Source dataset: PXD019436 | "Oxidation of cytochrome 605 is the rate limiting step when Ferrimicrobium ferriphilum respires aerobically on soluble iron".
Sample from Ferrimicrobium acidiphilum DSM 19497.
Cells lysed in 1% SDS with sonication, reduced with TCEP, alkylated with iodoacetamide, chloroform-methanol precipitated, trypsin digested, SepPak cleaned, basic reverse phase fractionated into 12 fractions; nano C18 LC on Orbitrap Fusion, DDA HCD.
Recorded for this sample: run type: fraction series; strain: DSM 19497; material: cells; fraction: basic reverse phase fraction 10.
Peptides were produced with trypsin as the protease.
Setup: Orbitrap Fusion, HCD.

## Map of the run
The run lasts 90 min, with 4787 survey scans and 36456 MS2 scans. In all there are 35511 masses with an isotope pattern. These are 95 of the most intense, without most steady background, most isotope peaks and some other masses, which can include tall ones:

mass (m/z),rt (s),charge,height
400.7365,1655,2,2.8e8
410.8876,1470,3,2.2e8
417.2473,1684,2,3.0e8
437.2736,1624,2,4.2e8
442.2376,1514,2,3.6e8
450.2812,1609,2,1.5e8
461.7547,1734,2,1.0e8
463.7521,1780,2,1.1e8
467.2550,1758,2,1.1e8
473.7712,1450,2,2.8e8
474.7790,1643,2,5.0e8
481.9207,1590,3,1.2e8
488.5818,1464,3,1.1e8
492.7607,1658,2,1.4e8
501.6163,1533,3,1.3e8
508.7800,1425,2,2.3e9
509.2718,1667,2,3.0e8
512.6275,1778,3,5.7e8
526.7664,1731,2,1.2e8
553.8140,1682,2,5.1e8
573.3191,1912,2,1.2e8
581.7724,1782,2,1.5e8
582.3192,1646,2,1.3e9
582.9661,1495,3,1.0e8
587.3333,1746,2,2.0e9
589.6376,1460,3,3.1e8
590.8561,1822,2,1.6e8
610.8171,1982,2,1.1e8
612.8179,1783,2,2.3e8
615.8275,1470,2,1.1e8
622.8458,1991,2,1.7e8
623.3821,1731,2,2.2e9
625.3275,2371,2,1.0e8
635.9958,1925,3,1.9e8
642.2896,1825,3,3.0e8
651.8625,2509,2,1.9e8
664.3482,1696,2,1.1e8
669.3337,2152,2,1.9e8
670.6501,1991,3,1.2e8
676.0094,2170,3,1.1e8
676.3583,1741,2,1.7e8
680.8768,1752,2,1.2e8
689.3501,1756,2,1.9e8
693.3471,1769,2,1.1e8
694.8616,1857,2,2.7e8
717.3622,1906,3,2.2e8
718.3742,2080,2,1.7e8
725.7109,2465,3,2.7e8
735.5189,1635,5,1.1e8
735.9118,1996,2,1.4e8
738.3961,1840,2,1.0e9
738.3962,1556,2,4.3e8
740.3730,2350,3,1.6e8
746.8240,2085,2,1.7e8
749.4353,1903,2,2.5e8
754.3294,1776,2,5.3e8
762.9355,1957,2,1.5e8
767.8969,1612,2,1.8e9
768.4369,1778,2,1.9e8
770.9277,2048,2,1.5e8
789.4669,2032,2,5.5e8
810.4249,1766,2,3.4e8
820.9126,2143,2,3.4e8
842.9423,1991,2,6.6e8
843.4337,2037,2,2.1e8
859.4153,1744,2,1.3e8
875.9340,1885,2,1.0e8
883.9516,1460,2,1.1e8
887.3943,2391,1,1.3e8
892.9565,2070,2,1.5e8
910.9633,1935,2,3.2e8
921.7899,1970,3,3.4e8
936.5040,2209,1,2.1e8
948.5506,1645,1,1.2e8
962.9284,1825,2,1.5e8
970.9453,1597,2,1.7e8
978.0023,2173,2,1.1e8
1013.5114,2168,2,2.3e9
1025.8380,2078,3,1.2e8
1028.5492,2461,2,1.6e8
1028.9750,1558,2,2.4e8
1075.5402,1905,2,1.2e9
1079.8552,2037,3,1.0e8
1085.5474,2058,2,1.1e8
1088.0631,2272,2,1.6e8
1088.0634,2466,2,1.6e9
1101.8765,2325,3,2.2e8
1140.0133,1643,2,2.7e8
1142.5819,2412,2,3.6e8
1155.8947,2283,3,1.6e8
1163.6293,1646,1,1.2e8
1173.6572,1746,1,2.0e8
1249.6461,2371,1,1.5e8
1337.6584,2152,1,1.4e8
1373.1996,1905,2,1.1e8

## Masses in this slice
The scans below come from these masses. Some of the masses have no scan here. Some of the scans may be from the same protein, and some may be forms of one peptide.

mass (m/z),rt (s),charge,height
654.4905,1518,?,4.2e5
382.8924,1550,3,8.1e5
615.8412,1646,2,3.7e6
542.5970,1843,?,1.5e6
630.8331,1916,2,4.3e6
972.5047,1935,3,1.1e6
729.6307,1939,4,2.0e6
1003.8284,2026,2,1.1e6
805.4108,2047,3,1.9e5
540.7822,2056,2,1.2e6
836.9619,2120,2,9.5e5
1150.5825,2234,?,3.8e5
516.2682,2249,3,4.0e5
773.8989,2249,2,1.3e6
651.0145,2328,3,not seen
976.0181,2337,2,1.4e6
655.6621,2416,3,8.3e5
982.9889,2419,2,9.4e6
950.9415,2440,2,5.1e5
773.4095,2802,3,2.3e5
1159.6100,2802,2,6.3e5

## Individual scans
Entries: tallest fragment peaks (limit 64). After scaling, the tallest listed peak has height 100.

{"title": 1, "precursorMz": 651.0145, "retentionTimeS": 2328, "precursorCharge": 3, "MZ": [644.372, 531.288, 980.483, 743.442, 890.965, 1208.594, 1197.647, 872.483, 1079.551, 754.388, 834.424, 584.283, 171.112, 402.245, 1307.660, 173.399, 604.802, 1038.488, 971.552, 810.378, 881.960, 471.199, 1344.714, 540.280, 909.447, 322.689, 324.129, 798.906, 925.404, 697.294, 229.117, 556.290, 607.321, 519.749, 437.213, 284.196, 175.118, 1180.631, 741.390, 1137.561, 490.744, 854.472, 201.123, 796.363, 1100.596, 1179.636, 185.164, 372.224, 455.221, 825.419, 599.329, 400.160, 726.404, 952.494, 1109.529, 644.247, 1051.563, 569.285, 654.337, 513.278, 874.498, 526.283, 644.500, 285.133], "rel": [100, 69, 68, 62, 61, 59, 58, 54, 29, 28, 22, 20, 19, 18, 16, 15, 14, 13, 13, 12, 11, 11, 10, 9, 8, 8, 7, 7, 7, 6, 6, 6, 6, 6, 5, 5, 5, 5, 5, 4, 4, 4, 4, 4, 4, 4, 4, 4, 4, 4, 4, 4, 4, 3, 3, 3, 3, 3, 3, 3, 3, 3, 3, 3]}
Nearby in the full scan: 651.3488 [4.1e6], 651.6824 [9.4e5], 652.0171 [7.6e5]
Peaks accounted for: 644.372: y5, 531.288: y4, 980.483: b9, 743.442: y6, 890.965: y15++, 1208.594: b11, 1197.647: y10, 872.483: y7, 1079.551: b10, 754.388: b7, 834.424: y14++, 171.112: b2, 402.245: y3, 1307.660: b12, 604.802: b11++, 971.552: y8, 881.960: y15-H2O++, 471.199: int(ADHF), 1344.714: y11, 540.280: b10++, 322.689: y5++, 324.129: int(ADH), 798.906: y13++, 229.117: int(EV), 607.321: b6, 437.213: int(IADH), 284.196: b3, 175.118: y1, 1180.631: y10-NH3, 741.390: y12++, 490.744: b9++, 854.472: y7-H2O, 201.123: int(EV-CO), 1100.596: y9, 1179.636: y10-H2O, 372.224: y6++, 825.419: y14-H2O++, 599.329: y10++, 400.160: int(DHF), 952.494: a9, 1051.563: a10, 654.337: b12++, 513.278: y4-H2O, 285.133: int(HF)
Sequence: AVIADHFPEVEVLENLR
Estimated confidence: secure, 99%

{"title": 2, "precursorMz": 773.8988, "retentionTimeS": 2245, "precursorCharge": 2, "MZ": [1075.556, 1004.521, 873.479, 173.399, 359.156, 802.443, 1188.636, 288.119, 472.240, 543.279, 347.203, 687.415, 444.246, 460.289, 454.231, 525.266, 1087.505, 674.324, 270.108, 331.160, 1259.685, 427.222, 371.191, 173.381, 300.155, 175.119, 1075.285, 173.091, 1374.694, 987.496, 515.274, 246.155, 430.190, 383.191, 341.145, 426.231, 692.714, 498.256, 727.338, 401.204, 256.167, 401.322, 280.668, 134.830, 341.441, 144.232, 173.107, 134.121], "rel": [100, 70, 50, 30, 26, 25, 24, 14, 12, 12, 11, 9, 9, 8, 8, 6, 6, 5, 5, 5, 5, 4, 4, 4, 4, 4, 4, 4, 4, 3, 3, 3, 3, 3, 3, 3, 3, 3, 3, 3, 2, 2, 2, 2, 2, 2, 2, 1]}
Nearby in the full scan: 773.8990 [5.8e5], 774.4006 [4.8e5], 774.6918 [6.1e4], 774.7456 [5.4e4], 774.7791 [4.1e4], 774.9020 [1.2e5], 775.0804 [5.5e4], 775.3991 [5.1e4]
Peaks accounted for: 1075.556: y10, 1004.521: y9, 873.479: y8, 359.156: b4, 802.443: y7, 1188.636: y11, 288.119: b3, 472.240: b5, 543.279: b6, 347.203: y3, 687.415: y6, 444.246: a5, 460.289: y4, 454.231: b5-H2O, 525.266: b6-H2O, 1087.505: b11, 674.324: b7, 270.108: b3-H2O, 331.160: a4, 1259.685: y12, 371.191: int(DALA), 300.155: int(DAL), 175.119: y1, 173.091: b2, 1374.694: y13, 987.496: y9-NH3, 246.155: y2, 341.145: b4-H2O, 727.338: b8-H2O, 401.204: int(TDAL), 256.167: int(ALA)
Sequence: ATDALAMADNIITAR
Estimated confidence: secure, 99%

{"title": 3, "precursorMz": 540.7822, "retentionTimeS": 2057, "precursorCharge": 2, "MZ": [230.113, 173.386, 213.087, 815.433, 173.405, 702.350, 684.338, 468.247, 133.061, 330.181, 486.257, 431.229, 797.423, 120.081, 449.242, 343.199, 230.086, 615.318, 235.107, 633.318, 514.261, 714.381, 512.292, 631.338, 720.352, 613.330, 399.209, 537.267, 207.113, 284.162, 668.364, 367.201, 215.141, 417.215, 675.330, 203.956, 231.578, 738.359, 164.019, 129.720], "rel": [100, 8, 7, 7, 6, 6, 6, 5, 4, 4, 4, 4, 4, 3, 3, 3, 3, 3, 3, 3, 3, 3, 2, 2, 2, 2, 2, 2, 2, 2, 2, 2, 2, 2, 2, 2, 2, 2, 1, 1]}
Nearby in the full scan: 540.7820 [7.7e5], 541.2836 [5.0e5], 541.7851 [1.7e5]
Peaks accounted for: no ion series assigned
Sequence: no peptide assigned

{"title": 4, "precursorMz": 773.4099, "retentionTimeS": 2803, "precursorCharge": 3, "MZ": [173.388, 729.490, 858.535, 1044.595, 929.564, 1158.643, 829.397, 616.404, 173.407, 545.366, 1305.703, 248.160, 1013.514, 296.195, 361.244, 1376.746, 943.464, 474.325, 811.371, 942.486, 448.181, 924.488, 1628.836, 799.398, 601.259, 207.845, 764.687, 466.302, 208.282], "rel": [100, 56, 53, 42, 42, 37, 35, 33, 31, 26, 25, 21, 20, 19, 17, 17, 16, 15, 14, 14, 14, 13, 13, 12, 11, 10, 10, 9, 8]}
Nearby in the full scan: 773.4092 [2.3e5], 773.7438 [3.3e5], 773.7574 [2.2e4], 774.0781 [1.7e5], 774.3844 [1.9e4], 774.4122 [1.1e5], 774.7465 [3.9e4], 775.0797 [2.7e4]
Peaks accounted for: 729.490: y7, 858.535: y8, 1044.595: y10, 929.564: y9, 1158.643: y11, 829.397: b8, 616.404: y6, 545.366: y5, 1305.703: y12, 248.160: y2, 1013.514: b10, 296.195: b3-H2O, 361.244: y3, 1376.746: y13, 474.325: y4, 811.371: b8-H2O, 942.486: b9, 448.181: int(AFND)
Sequence: ITVVDDEGIAFNDAELAALLTK
Estimated confidence: secure, 99%

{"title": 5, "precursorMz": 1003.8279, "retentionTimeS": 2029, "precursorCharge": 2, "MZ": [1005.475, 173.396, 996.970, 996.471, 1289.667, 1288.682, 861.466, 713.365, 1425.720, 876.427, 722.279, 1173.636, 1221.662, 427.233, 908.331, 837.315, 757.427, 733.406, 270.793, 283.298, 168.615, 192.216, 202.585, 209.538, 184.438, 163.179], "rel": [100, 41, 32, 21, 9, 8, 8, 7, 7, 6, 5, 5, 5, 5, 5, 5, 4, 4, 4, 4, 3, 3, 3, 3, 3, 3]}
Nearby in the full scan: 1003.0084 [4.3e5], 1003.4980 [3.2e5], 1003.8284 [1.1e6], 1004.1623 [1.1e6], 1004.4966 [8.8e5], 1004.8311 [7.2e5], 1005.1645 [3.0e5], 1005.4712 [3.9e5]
Peaks accounted for: no ion series assigned
Sequence: no confident match

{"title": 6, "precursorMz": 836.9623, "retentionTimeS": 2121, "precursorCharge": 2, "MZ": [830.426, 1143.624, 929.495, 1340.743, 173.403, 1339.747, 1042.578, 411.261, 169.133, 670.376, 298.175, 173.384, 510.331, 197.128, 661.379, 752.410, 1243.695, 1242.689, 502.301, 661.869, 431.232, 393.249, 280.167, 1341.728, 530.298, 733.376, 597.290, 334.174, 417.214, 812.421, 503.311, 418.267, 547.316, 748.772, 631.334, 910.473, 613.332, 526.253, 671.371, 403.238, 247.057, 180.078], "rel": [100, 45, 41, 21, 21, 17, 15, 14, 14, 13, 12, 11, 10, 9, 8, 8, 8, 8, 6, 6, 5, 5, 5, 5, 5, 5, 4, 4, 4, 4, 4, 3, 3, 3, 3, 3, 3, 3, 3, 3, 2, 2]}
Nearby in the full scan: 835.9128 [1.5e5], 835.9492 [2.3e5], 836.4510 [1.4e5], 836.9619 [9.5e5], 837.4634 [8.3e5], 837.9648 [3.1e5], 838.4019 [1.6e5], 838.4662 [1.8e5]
Peaks accounted for: 830.426: y8, 1143.624: y11, 929.495: y9, 1340.743: y13 isotope, 1339.747: y13, 1042.578: y10, 411.261: int(PVTI), 169.133: int(PV-CO), 670.376: y13++, 298.175: int(PVT), 510.331: int(PVTIV), 197.128: int(PV), 661.379: y13-H2O++, 1243.695: y12 isotope, 1242.689: y12, 502.301: a5, 661.869: y13-NH3++, 431.232: b4, 280.167: int(PVT-H2O), 530.298: b5, 733.376: y7, 597.290: int(PGEELA), 334.174: b3, 417.214: int(GYPV), 812.421: y8-H2O, 418.267: y4, 547.316: y5, 613.332: b6-H2O, 526.253: int(PGEEL)
Sequence: LGYPVTIVPGEELASK
Estimated confidence: secure, 99%

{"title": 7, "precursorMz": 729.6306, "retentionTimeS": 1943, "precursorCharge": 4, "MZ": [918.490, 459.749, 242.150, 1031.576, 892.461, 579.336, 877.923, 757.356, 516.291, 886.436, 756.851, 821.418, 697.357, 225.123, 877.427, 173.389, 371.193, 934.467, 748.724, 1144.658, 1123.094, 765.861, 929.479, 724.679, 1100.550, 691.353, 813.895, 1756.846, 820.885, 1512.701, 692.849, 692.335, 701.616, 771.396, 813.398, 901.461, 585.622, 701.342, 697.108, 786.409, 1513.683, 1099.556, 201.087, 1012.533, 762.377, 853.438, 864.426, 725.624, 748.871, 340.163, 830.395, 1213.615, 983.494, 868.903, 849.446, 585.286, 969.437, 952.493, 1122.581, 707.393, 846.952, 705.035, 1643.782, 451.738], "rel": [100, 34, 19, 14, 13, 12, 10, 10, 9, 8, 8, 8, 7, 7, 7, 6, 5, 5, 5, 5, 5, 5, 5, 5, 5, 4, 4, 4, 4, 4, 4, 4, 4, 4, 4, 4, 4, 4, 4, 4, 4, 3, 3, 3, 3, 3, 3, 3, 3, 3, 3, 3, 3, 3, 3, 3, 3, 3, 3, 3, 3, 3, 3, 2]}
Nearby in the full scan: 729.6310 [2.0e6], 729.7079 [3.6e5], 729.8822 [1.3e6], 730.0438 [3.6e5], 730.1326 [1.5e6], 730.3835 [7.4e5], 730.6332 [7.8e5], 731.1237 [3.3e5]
Peaks accounted for: 918.490: y8, 459.749: y8++, 242.150: b2, 1031.576: y9, 579.336: y5, 877.923: b16-NH3++, 516.291: y9++, 886.436: b16++, 225.123: b2-NH3, 877.427: b16-H2O++, 371.193: b3, 934.467: b17-NH3++, 1144.658: y10, 901.461: y8-NH3, 1012.533: b9, 762.377: b14++, 340.163: int(PNQ), 952.493: y17++, 707.393: y6
Sequence: IQESDVIARPDPDSFTILPNQPHVAR
Estimated confidence: probable, 90%

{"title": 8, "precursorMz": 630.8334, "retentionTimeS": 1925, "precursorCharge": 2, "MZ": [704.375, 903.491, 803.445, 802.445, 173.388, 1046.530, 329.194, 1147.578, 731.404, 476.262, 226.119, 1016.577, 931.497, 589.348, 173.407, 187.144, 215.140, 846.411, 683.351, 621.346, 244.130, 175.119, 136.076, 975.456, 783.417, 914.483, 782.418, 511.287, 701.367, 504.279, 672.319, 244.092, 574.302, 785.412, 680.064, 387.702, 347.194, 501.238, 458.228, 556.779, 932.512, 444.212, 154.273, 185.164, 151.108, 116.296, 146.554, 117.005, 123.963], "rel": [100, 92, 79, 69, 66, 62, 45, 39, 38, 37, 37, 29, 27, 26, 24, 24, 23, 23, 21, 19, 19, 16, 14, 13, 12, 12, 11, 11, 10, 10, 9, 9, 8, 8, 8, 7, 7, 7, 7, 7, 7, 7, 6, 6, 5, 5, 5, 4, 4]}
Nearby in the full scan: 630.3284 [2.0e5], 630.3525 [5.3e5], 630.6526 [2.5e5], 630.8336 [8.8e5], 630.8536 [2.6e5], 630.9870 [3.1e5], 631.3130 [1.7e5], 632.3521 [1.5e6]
Peaks accounted for: 704.375: y6, 803.445: y7, 1046.530: y9, 329.194: y3, 1147.578: y10, 476.262: y4, 931.497: y8, 589.348: y5, 187.144: a2, 215.140: b2, 175.119: y1, 914.483: y8-NH3, 672.319: b6, 244.092: int(DQ), 785.412: b7, 458.228: b4, 444.212: int(TDQV)
Sequence: ITDQVDLFPGR
Estimated confidence: secure, 99%
Likely co-fragmented peptide: GSVLTAVQEVTR/2 at m/z 630.35, with 244.130: b3, 504.279: y4, 731.404: y6, 802.445: y7, 903.491: y8, 1016.577: y9

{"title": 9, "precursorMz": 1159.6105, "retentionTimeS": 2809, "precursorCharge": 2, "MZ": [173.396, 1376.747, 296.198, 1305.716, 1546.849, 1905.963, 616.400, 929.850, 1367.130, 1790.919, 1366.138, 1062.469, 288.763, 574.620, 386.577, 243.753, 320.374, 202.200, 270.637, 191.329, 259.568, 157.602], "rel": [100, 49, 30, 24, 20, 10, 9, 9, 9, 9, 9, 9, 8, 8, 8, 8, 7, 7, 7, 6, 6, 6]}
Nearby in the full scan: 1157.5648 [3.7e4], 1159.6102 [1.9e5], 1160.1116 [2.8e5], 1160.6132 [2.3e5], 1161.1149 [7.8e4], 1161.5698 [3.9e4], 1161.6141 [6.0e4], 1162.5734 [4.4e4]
The same neutral mass as scan 4, at another charge and at about the same time. Shared peaks include that scan's y6, y12 and y13.
Peaks accounted for: 1376.747: y13, 296.198: b3-H2O, 1305.716: y12, 1546.849: y15, 1905.963: y18, 616.400: y6, 1790.919: y17
Sequence: ITVVDDEGIAFNDAELAALLTK
Estimated confidence: probable, 90%

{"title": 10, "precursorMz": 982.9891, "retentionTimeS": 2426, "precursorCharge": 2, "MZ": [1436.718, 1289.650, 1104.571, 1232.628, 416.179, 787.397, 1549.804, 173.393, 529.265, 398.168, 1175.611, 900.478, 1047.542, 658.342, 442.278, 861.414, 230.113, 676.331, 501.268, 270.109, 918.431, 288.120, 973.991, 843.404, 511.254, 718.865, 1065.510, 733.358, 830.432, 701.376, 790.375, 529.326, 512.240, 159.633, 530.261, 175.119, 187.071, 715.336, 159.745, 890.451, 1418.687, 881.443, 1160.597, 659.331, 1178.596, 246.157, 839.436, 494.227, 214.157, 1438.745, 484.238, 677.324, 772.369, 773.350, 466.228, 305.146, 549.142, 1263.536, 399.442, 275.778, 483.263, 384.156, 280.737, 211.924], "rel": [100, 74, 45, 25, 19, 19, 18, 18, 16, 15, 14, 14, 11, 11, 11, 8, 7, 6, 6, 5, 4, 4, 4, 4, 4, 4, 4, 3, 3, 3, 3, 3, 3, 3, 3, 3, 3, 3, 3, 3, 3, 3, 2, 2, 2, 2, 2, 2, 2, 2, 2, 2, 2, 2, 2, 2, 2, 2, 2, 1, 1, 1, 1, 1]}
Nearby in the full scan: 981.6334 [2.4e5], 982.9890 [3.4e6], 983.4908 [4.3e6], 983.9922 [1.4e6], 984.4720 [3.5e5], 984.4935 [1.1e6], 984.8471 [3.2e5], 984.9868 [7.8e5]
Peaks accounted for: 1436.718: y14, 1289.650: y13, 1104.571: y10, 1232.628: y12, 416.179: b4, 787.397: y7, 1549.804: y15, 529.265: b5, 398.168: b4-H2O, 1175.611: y11, 900.478: y8, 1047.542: y9, 442.278: y4, 861.414: b9, 230.113: int(TQ), 676.331: b6, 501.268: a5, 270.109: b3-H2O, 918.431: b10, 288.120: b3, 973.991: p-H2O++, 843.404: b9-H2O, 511.254: b5-H2O, 718.865: y14++, 1065.510: b11, 733.358: b7, 830.432: y16-H2O++, 790.375: b8, 512.240: b5-NH3, 175.119: y1, 187.071: b2, 715.336: b7-H2O, 881.443: y17-NH3++, 1178.596: b12, 246.157: y2, 839.436: y16++, 772.369: b8-H2O, 773.350: b8-NH3
Sequence: DATQIFGGAGFIEESPVAR
Estimated confidence: secure, 99%

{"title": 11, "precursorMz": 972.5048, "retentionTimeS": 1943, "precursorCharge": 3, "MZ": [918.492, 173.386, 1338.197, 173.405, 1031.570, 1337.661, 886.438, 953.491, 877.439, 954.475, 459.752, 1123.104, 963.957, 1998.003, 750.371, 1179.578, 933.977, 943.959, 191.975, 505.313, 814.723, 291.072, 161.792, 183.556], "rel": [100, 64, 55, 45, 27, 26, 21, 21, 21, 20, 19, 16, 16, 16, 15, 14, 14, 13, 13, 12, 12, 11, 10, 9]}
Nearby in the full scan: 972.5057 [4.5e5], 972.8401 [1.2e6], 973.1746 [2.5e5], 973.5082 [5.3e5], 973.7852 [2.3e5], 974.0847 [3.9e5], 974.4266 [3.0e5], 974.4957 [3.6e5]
Same neutral mass as scan 7, at another charge and at about the same time. Recurring here: that scan's b16++, y8, y8++ and y9.
Peaks accounted for: 918.492: y8, 1031.570: y9, 1337.661: y24++, 886.438: b16++, 877.439: b16-H2O++, 459.752: y8++, 1998.003: b18, 933.977: b17-H2O++, 943.959: y17-NH3++
Sequence: IQESDVIARPDPDSFTILPNQPHVAR
Estimated confidence: uncertain, 60%
Competing matches: none of these - uncertain, 40%

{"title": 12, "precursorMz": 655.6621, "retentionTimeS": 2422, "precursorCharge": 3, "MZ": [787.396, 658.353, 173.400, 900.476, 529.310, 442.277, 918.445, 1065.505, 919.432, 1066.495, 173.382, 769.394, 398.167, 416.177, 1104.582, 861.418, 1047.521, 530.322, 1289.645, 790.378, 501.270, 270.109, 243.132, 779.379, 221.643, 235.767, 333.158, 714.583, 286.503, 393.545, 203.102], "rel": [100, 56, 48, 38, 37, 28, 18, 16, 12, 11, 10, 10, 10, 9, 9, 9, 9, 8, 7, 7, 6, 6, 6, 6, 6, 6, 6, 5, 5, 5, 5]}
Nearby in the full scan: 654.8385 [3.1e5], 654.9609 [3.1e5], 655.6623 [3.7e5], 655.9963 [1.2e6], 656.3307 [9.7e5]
The same neutral mass as scan 10, in a different charge state and at about the same time. The peaks in common include that scan's b9, b10, b11, y4, y7, y8, y10 and y13.
Peaks accounted for: 787.396: y7, 658.353: y6, 900.476: y8, 529.310: y5, 442.277: y4, 918.445: b10, 1065.505: b11, 769.394: y7-H2O, 398.167: b4-H2O, 416.177: b4, 1104.582: y10, 861.418: b9, 1289.645: y13, 790.378: b8, 270.109: b3-H2O, 221.643: y4++, 333.158: int(FGGA)
Sequence: DATQIFGGAGFIEESPVAR
Estimated confidence: secure, 99%

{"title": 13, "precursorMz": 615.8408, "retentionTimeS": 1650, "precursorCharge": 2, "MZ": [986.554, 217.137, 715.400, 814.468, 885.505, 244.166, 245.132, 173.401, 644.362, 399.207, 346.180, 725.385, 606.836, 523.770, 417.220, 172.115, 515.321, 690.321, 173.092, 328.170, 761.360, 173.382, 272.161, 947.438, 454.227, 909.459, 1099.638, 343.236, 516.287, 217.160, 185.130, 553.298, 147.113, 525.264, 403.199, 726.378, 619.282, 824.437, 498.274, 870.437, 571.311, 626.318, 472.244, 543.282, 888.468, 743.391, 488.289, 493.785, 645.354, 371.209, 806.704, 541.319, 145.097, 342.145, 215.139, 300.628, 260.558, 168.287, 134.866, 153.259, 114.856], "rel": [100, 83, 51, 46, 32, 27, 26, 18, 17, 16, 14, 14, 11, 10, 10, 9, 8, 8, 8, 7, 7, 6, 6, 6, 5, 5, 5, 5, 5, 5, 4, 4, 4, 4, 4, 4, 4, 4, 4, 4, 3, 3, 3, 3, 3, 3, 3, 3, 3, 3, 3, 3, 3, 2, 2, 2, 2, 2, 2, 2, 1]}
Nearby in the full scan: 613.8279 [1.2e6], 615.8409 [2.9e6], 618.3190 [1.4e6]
Peaks accounted for: 986.554: y10, 217.137: a2, 715.400: y7, 814.468: y8, 885.505: y9, 244.166: y2, 245.132: b2, 644.362: y6, 399.207: b4-H2O, 346.180: b3, 606.836: p-H2O++, 417.220: b4, 515.321: y5, 173.092: int(TA), 328.170: b3-H2O, 272.161: int(TAV), 1099.638: y11, 343.236: y3, 516.287: b5, 147.113: y1, 498.274: b5-H2O, 870.437: b9-H2O, 488.289: a5, 493.785: y10++, 541.319: y11-H2O++, 145.097: int(TA-CO), 215.139: int(IT)
Sequence: MITAVAEATVPK
Estimated confidence: secure, 99%

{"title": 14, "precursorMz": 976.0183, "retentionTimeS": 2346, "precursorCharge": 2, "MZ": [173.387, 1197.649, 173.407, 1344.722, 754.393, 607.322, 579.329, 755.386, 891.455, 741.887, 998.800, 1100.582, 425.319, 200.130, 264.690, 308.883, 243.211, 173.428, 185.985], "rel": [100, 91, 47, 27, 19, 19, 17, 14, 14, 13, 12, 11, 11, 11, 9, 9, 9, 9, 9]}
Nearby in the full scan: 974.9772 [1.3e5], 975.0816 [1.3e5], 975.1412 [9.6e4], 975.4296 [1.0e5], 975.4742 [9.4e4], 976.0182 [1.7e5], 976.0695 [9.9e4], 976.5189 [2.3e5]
Same neutral mass as scan 1, at another charge and at about the same time. Shared peaks include that scan's b6, b7, y10 and y11.
Peaks accounted for: 1197.649: y10, 1344.722: y11, 754.393: b7, 607.322: b6, 579.329: a6
Sequence: AVIADHFPEVEVLENLR
Estimated confidence: uncertain, 60%
Competing matches: none of these - uncertain, 40%

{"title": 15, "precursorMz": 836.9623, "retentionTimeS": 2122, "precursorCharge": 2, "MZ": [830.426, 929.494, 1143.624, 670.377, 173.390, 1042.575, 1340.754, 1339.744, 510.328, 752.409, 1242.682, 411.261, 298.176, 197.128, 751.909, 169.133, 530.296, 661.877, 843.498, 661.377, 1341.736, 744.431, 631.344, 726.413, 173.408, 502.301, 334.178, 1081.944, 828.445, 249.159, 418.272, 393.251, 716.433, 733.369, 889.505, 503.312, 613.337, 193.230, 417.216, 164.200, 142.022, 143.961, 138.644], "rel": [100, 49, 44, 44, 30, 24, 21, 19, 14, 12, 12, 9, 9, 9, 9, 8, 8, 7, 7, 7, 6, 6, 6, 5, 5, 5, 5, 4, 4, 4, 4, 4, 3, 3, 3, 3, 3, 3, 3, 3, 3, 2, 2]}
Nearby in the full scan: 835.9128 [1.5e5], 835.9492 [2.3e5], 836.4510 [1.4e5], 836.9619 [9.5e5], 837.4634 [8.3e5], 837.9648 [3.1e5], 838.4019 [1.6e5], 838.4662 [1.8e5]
The same precursor as scan 6 and at about the same time. The peaks in common include that scan's y7, y8, y9, y10, y11, y12, y13 and y13++.
Peaks accounted for: 830.426: y8, 929.494: y9, 1143.624: y11, 670.377: y13++, 1042.575: y10, 1340.754: y13 isotope, 1339.744: y13, 510.328: int(PVTIV), 752.409: y14++ isotope, 1242.682: y12, 411.261: int(PVTI), 298.176: int(PVT), 197.128: int(PV), 751.909: y14++, 169.133: int(PV-CO), 530.296: b5, 661.877: y13-H2O++ isotope, 843.498: b8, 661.377: y13-H2O++, 744.431: b7, 631.344: b6, 726.413: b7-H2O, 502.301: a5, 334.178: b3, 828.445: p-NH3++, 716.433: a7, 733.369: y7, 613.337: b6-H2O, 417.216: int(GYPV)
Sequence: LGYPVTIVPGEELASK
Estimated confidence: secure, 99%

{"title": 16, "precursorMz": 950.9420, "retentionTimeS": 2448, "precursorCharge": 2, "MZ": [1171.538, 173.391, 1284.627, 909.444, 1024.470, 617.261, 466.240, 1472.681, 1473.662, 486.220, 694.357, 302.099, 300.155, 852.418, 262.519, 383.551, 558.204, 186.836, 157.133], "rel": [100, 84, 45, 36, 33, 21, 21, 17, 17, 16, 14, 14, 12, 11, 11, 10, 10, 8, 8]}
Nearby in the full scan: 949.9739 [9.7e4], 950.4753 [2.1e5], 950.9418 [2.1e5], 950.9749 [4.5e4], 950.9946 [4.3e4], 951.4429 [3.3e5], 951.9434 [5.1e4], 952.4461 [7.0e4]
Peaks accounted for: 1171.538: y11, 1284.627: y12, 909.444: y9, 1024.470: y10, 617.261: b6, 466.240: y4, 1472.681: y14, 486.220: b5, 694.357: y6, 302.099: int(DEG), 300.155: b3, 852.418: y8, 157.133: a2
Sequence: ALDEGMIFDGSAIDGFSR
Estimated confidence: secure, 99%

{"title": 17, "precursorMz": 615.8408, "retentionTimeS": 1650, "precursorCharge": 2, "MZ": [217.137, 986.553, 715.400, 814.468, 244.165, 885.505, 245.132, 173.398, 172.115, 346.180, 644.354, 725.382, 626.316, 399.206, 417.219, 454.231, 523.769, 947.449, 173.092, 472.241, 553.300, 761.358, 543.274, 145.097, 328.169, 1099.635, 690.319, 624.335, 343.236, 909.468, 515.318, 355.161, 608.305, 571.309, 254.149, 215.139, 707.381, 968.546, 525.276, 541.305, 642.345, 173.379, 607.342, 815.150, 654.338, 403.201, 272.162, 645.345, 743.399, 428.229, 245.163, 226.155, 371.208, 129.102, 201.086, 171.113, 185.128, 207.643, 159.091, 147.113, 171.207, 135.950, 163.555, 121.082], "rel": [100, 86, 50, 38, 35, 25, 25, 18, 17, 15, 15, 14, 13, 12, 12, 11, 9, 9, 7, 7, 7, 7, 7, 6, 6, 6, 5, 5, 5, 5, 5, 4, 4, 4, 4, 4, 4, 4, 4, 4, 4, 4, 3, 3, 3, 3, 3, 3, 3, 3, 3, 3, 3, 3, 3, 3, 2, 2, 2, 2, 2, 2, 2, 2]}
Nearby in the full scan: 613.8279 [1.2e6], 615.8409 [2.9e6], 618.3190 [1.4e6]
The same precursor as scan 13 and at about the same time. Recurring here: scan 13's y2, y3, y5, y7, y8, y9, y10 and y11.
Peaks accounted for: 217.137: a2, 986.553: y10, 715.400: y7, 814.468: y8, 244.165: y2, 885.505: y9, 245.132: b2, 346.180: b3, 399.206: b4-H2O, 417.219: b4, 173.092: int(TA), 145.097: int(TA-CO), 328.169: b3-H2O, 1099.635: y11, 343.236: y3, 515.318: y5, 254.149: int(TAV-H2O), 215.139: int(IT), 968.546: y10-H2O, 272.162: int(TAV), 226.155: y2-H2O, 129.102: y1-H2O, 201.086: int(AE), 171.113: int(AV), 147.113: y1
Sequence: MITAVAEATVPK
Estimated confidence: secure, 99%

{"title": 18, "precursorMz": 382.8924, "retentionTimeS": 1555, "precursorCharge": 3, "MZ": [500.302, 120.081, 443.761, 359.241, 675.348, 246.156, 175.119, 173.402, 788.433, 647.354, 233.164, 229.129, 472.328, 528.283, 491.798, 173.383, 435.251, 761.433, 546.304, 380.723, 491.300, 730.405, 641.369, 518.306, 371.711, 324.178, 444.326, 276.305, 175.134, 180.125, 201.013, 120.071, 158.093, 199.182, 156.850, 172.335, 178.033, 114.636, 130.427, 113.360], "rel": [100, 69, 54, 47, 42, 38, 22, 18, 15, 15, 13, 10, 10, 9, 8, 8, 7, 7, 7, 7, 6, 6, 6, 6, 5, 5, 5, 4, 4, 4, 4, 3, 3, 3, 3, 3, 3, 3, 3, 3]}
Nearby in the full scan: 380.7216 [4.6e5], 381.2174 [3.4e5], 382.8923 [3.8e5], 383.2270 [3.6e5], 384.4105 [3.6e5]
Peaks accounted for: 500.302: y8++, 120.081: Imm-F, 443.761: y7++, 359.241: y3, 675.348: b5, 246.156: y2, 175.119: y1, 788.433: b6, 647.354: a5, 233.164: a2, 229.129: y2-NH3, 472.328: y4, 528.283: int(LRQ(+0.98)E), 435.251: y7-NH3++, 546.304: b4, 491.300: y8-H2O++, 730.405: y6, 180.125: y3++, 158.093: y1-NH3
Sequence: FLRQ(+0.98)ELIAR
Estimated confidence: secure, 99%

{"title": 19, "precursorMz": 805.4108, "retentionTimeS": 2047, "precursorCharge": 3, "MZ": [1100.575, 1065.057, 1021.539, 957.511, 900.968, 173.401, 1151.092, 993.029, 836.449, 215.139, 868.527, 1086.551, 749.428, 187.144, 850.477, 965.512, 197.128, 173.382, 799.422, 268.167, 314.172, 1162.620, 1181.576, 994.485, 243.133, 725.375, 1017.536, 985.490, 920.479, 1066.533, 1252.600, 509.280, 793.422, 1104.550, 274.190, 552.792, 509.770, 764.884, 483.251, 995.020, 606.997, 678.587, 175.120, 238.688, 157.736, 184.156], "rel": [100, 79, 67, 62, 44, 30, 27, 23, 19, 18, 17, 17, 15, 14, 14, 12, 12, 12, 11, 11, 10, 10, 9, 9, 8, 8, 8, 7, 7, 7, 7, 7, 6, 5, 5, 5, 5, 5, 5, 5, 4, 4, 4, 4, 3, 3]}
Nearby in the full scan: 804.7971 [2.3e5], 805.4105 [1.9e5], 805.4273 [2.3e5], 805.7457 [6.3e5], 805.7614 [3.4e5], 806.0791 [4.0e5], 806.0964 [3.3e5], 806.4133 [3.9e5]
Peaks accounted for: 1151.092: y22++, 215.139: a2, 1086.551: y21++, 749.428: y7, 850.477: y8, 965.512: y9, 799.422: p-H2O+++, 268.167: int(PVA), 314.172: b3, 1162.620: b11, 1181.576: y11, 994.485: y19++, 243.133: b2, 725.375: b14++, 985.490: y19-H2O++, 1066.533: y10, 1252.600: y12, 483.251: y9++, 175.120: y1
Sequence: LEALSVEHSPVADTDTGSALVFR
Estimated confidence: secure, 99%

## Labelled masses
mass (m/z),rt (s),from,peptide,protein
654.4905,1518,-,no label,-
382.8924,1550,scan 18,FLRQ(+0.98)ELIAR,Methylmalonyl-CoA carboxyltransferase 12S subunit (A0A0D8FUT2)
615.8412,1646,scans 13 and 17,MITAVAEATVPK,Methylmalonyl-CoA carboxyltransferase 12S subunit (A0A0D8FUT2)
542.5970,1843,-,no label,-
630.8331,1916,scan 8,ITDQVDLFPGR,Methylmalonyl-CoA carboxyltransferase 12S subunit (A0A0D8FUT2)
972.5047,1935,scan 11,IQESDVIARPDPDSFTILPNQPHVAR (uncertain),"glnA2, if the peptide is right"
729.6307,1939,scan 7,IQESDVIARPDPDSFTILPNQPHVAR,glnA2
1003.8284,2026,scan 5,no label,-
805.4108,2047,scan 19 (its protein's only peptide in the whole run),LEALSVEHSPVADTDTGSALVFR,fosB (rests on one peptide)
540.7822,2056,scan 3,no label,-
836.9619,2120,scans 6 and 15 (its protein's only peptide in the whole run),LGYPVTIVPGEELASK,ispDF (rests on one peptide)
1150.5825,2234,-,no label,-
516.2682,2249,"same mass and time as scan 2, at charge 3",ATDALAMADNIITAR,glnA2
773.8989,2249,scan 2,ATDALAMADNIITAR,glnA2
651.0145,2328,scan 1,AVIADHFPEVEVLENLR,pgk
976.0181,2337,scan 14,AVIADHFPEVEVLENLR (uncertain),"pgk, if the peptide is right"
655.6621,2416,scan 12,DATQIFGGAGFIEESPVAR,mmgC1
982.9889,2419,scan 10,DATQIFGGAGFIEESPVAR,mmgC1
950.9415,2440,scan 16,ALDEGMIFDGSAIDGFSR,glnA2
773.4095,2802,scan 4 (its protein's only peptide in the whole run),ITVVDDEGIAFNDAELAALLTK,hddC2 (rests on one peptide)
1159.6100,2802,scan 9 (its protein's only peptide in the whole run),ITVVDDEGIAFNDAELAALLTK,hddC2 (rests on one peptide)

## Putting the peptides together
- Scans 2, 7 and 16: 3 peptides of Putative glutamine synthetase 2 (glnA2, A0A0D8FVH3). These scans cover residues 50-93 and 197-211 of its 443 residues. Scan 11 may belong here too.
- Scans 8, 13, 17 and 18: 3 peptides of Methylmalonyl-CoA carboxyltransferase 12S subunit (FEAC_22110, A0A0D8FUT2). These scans cover residues 123-133, 372-383 and 477-485 of its 506 residues.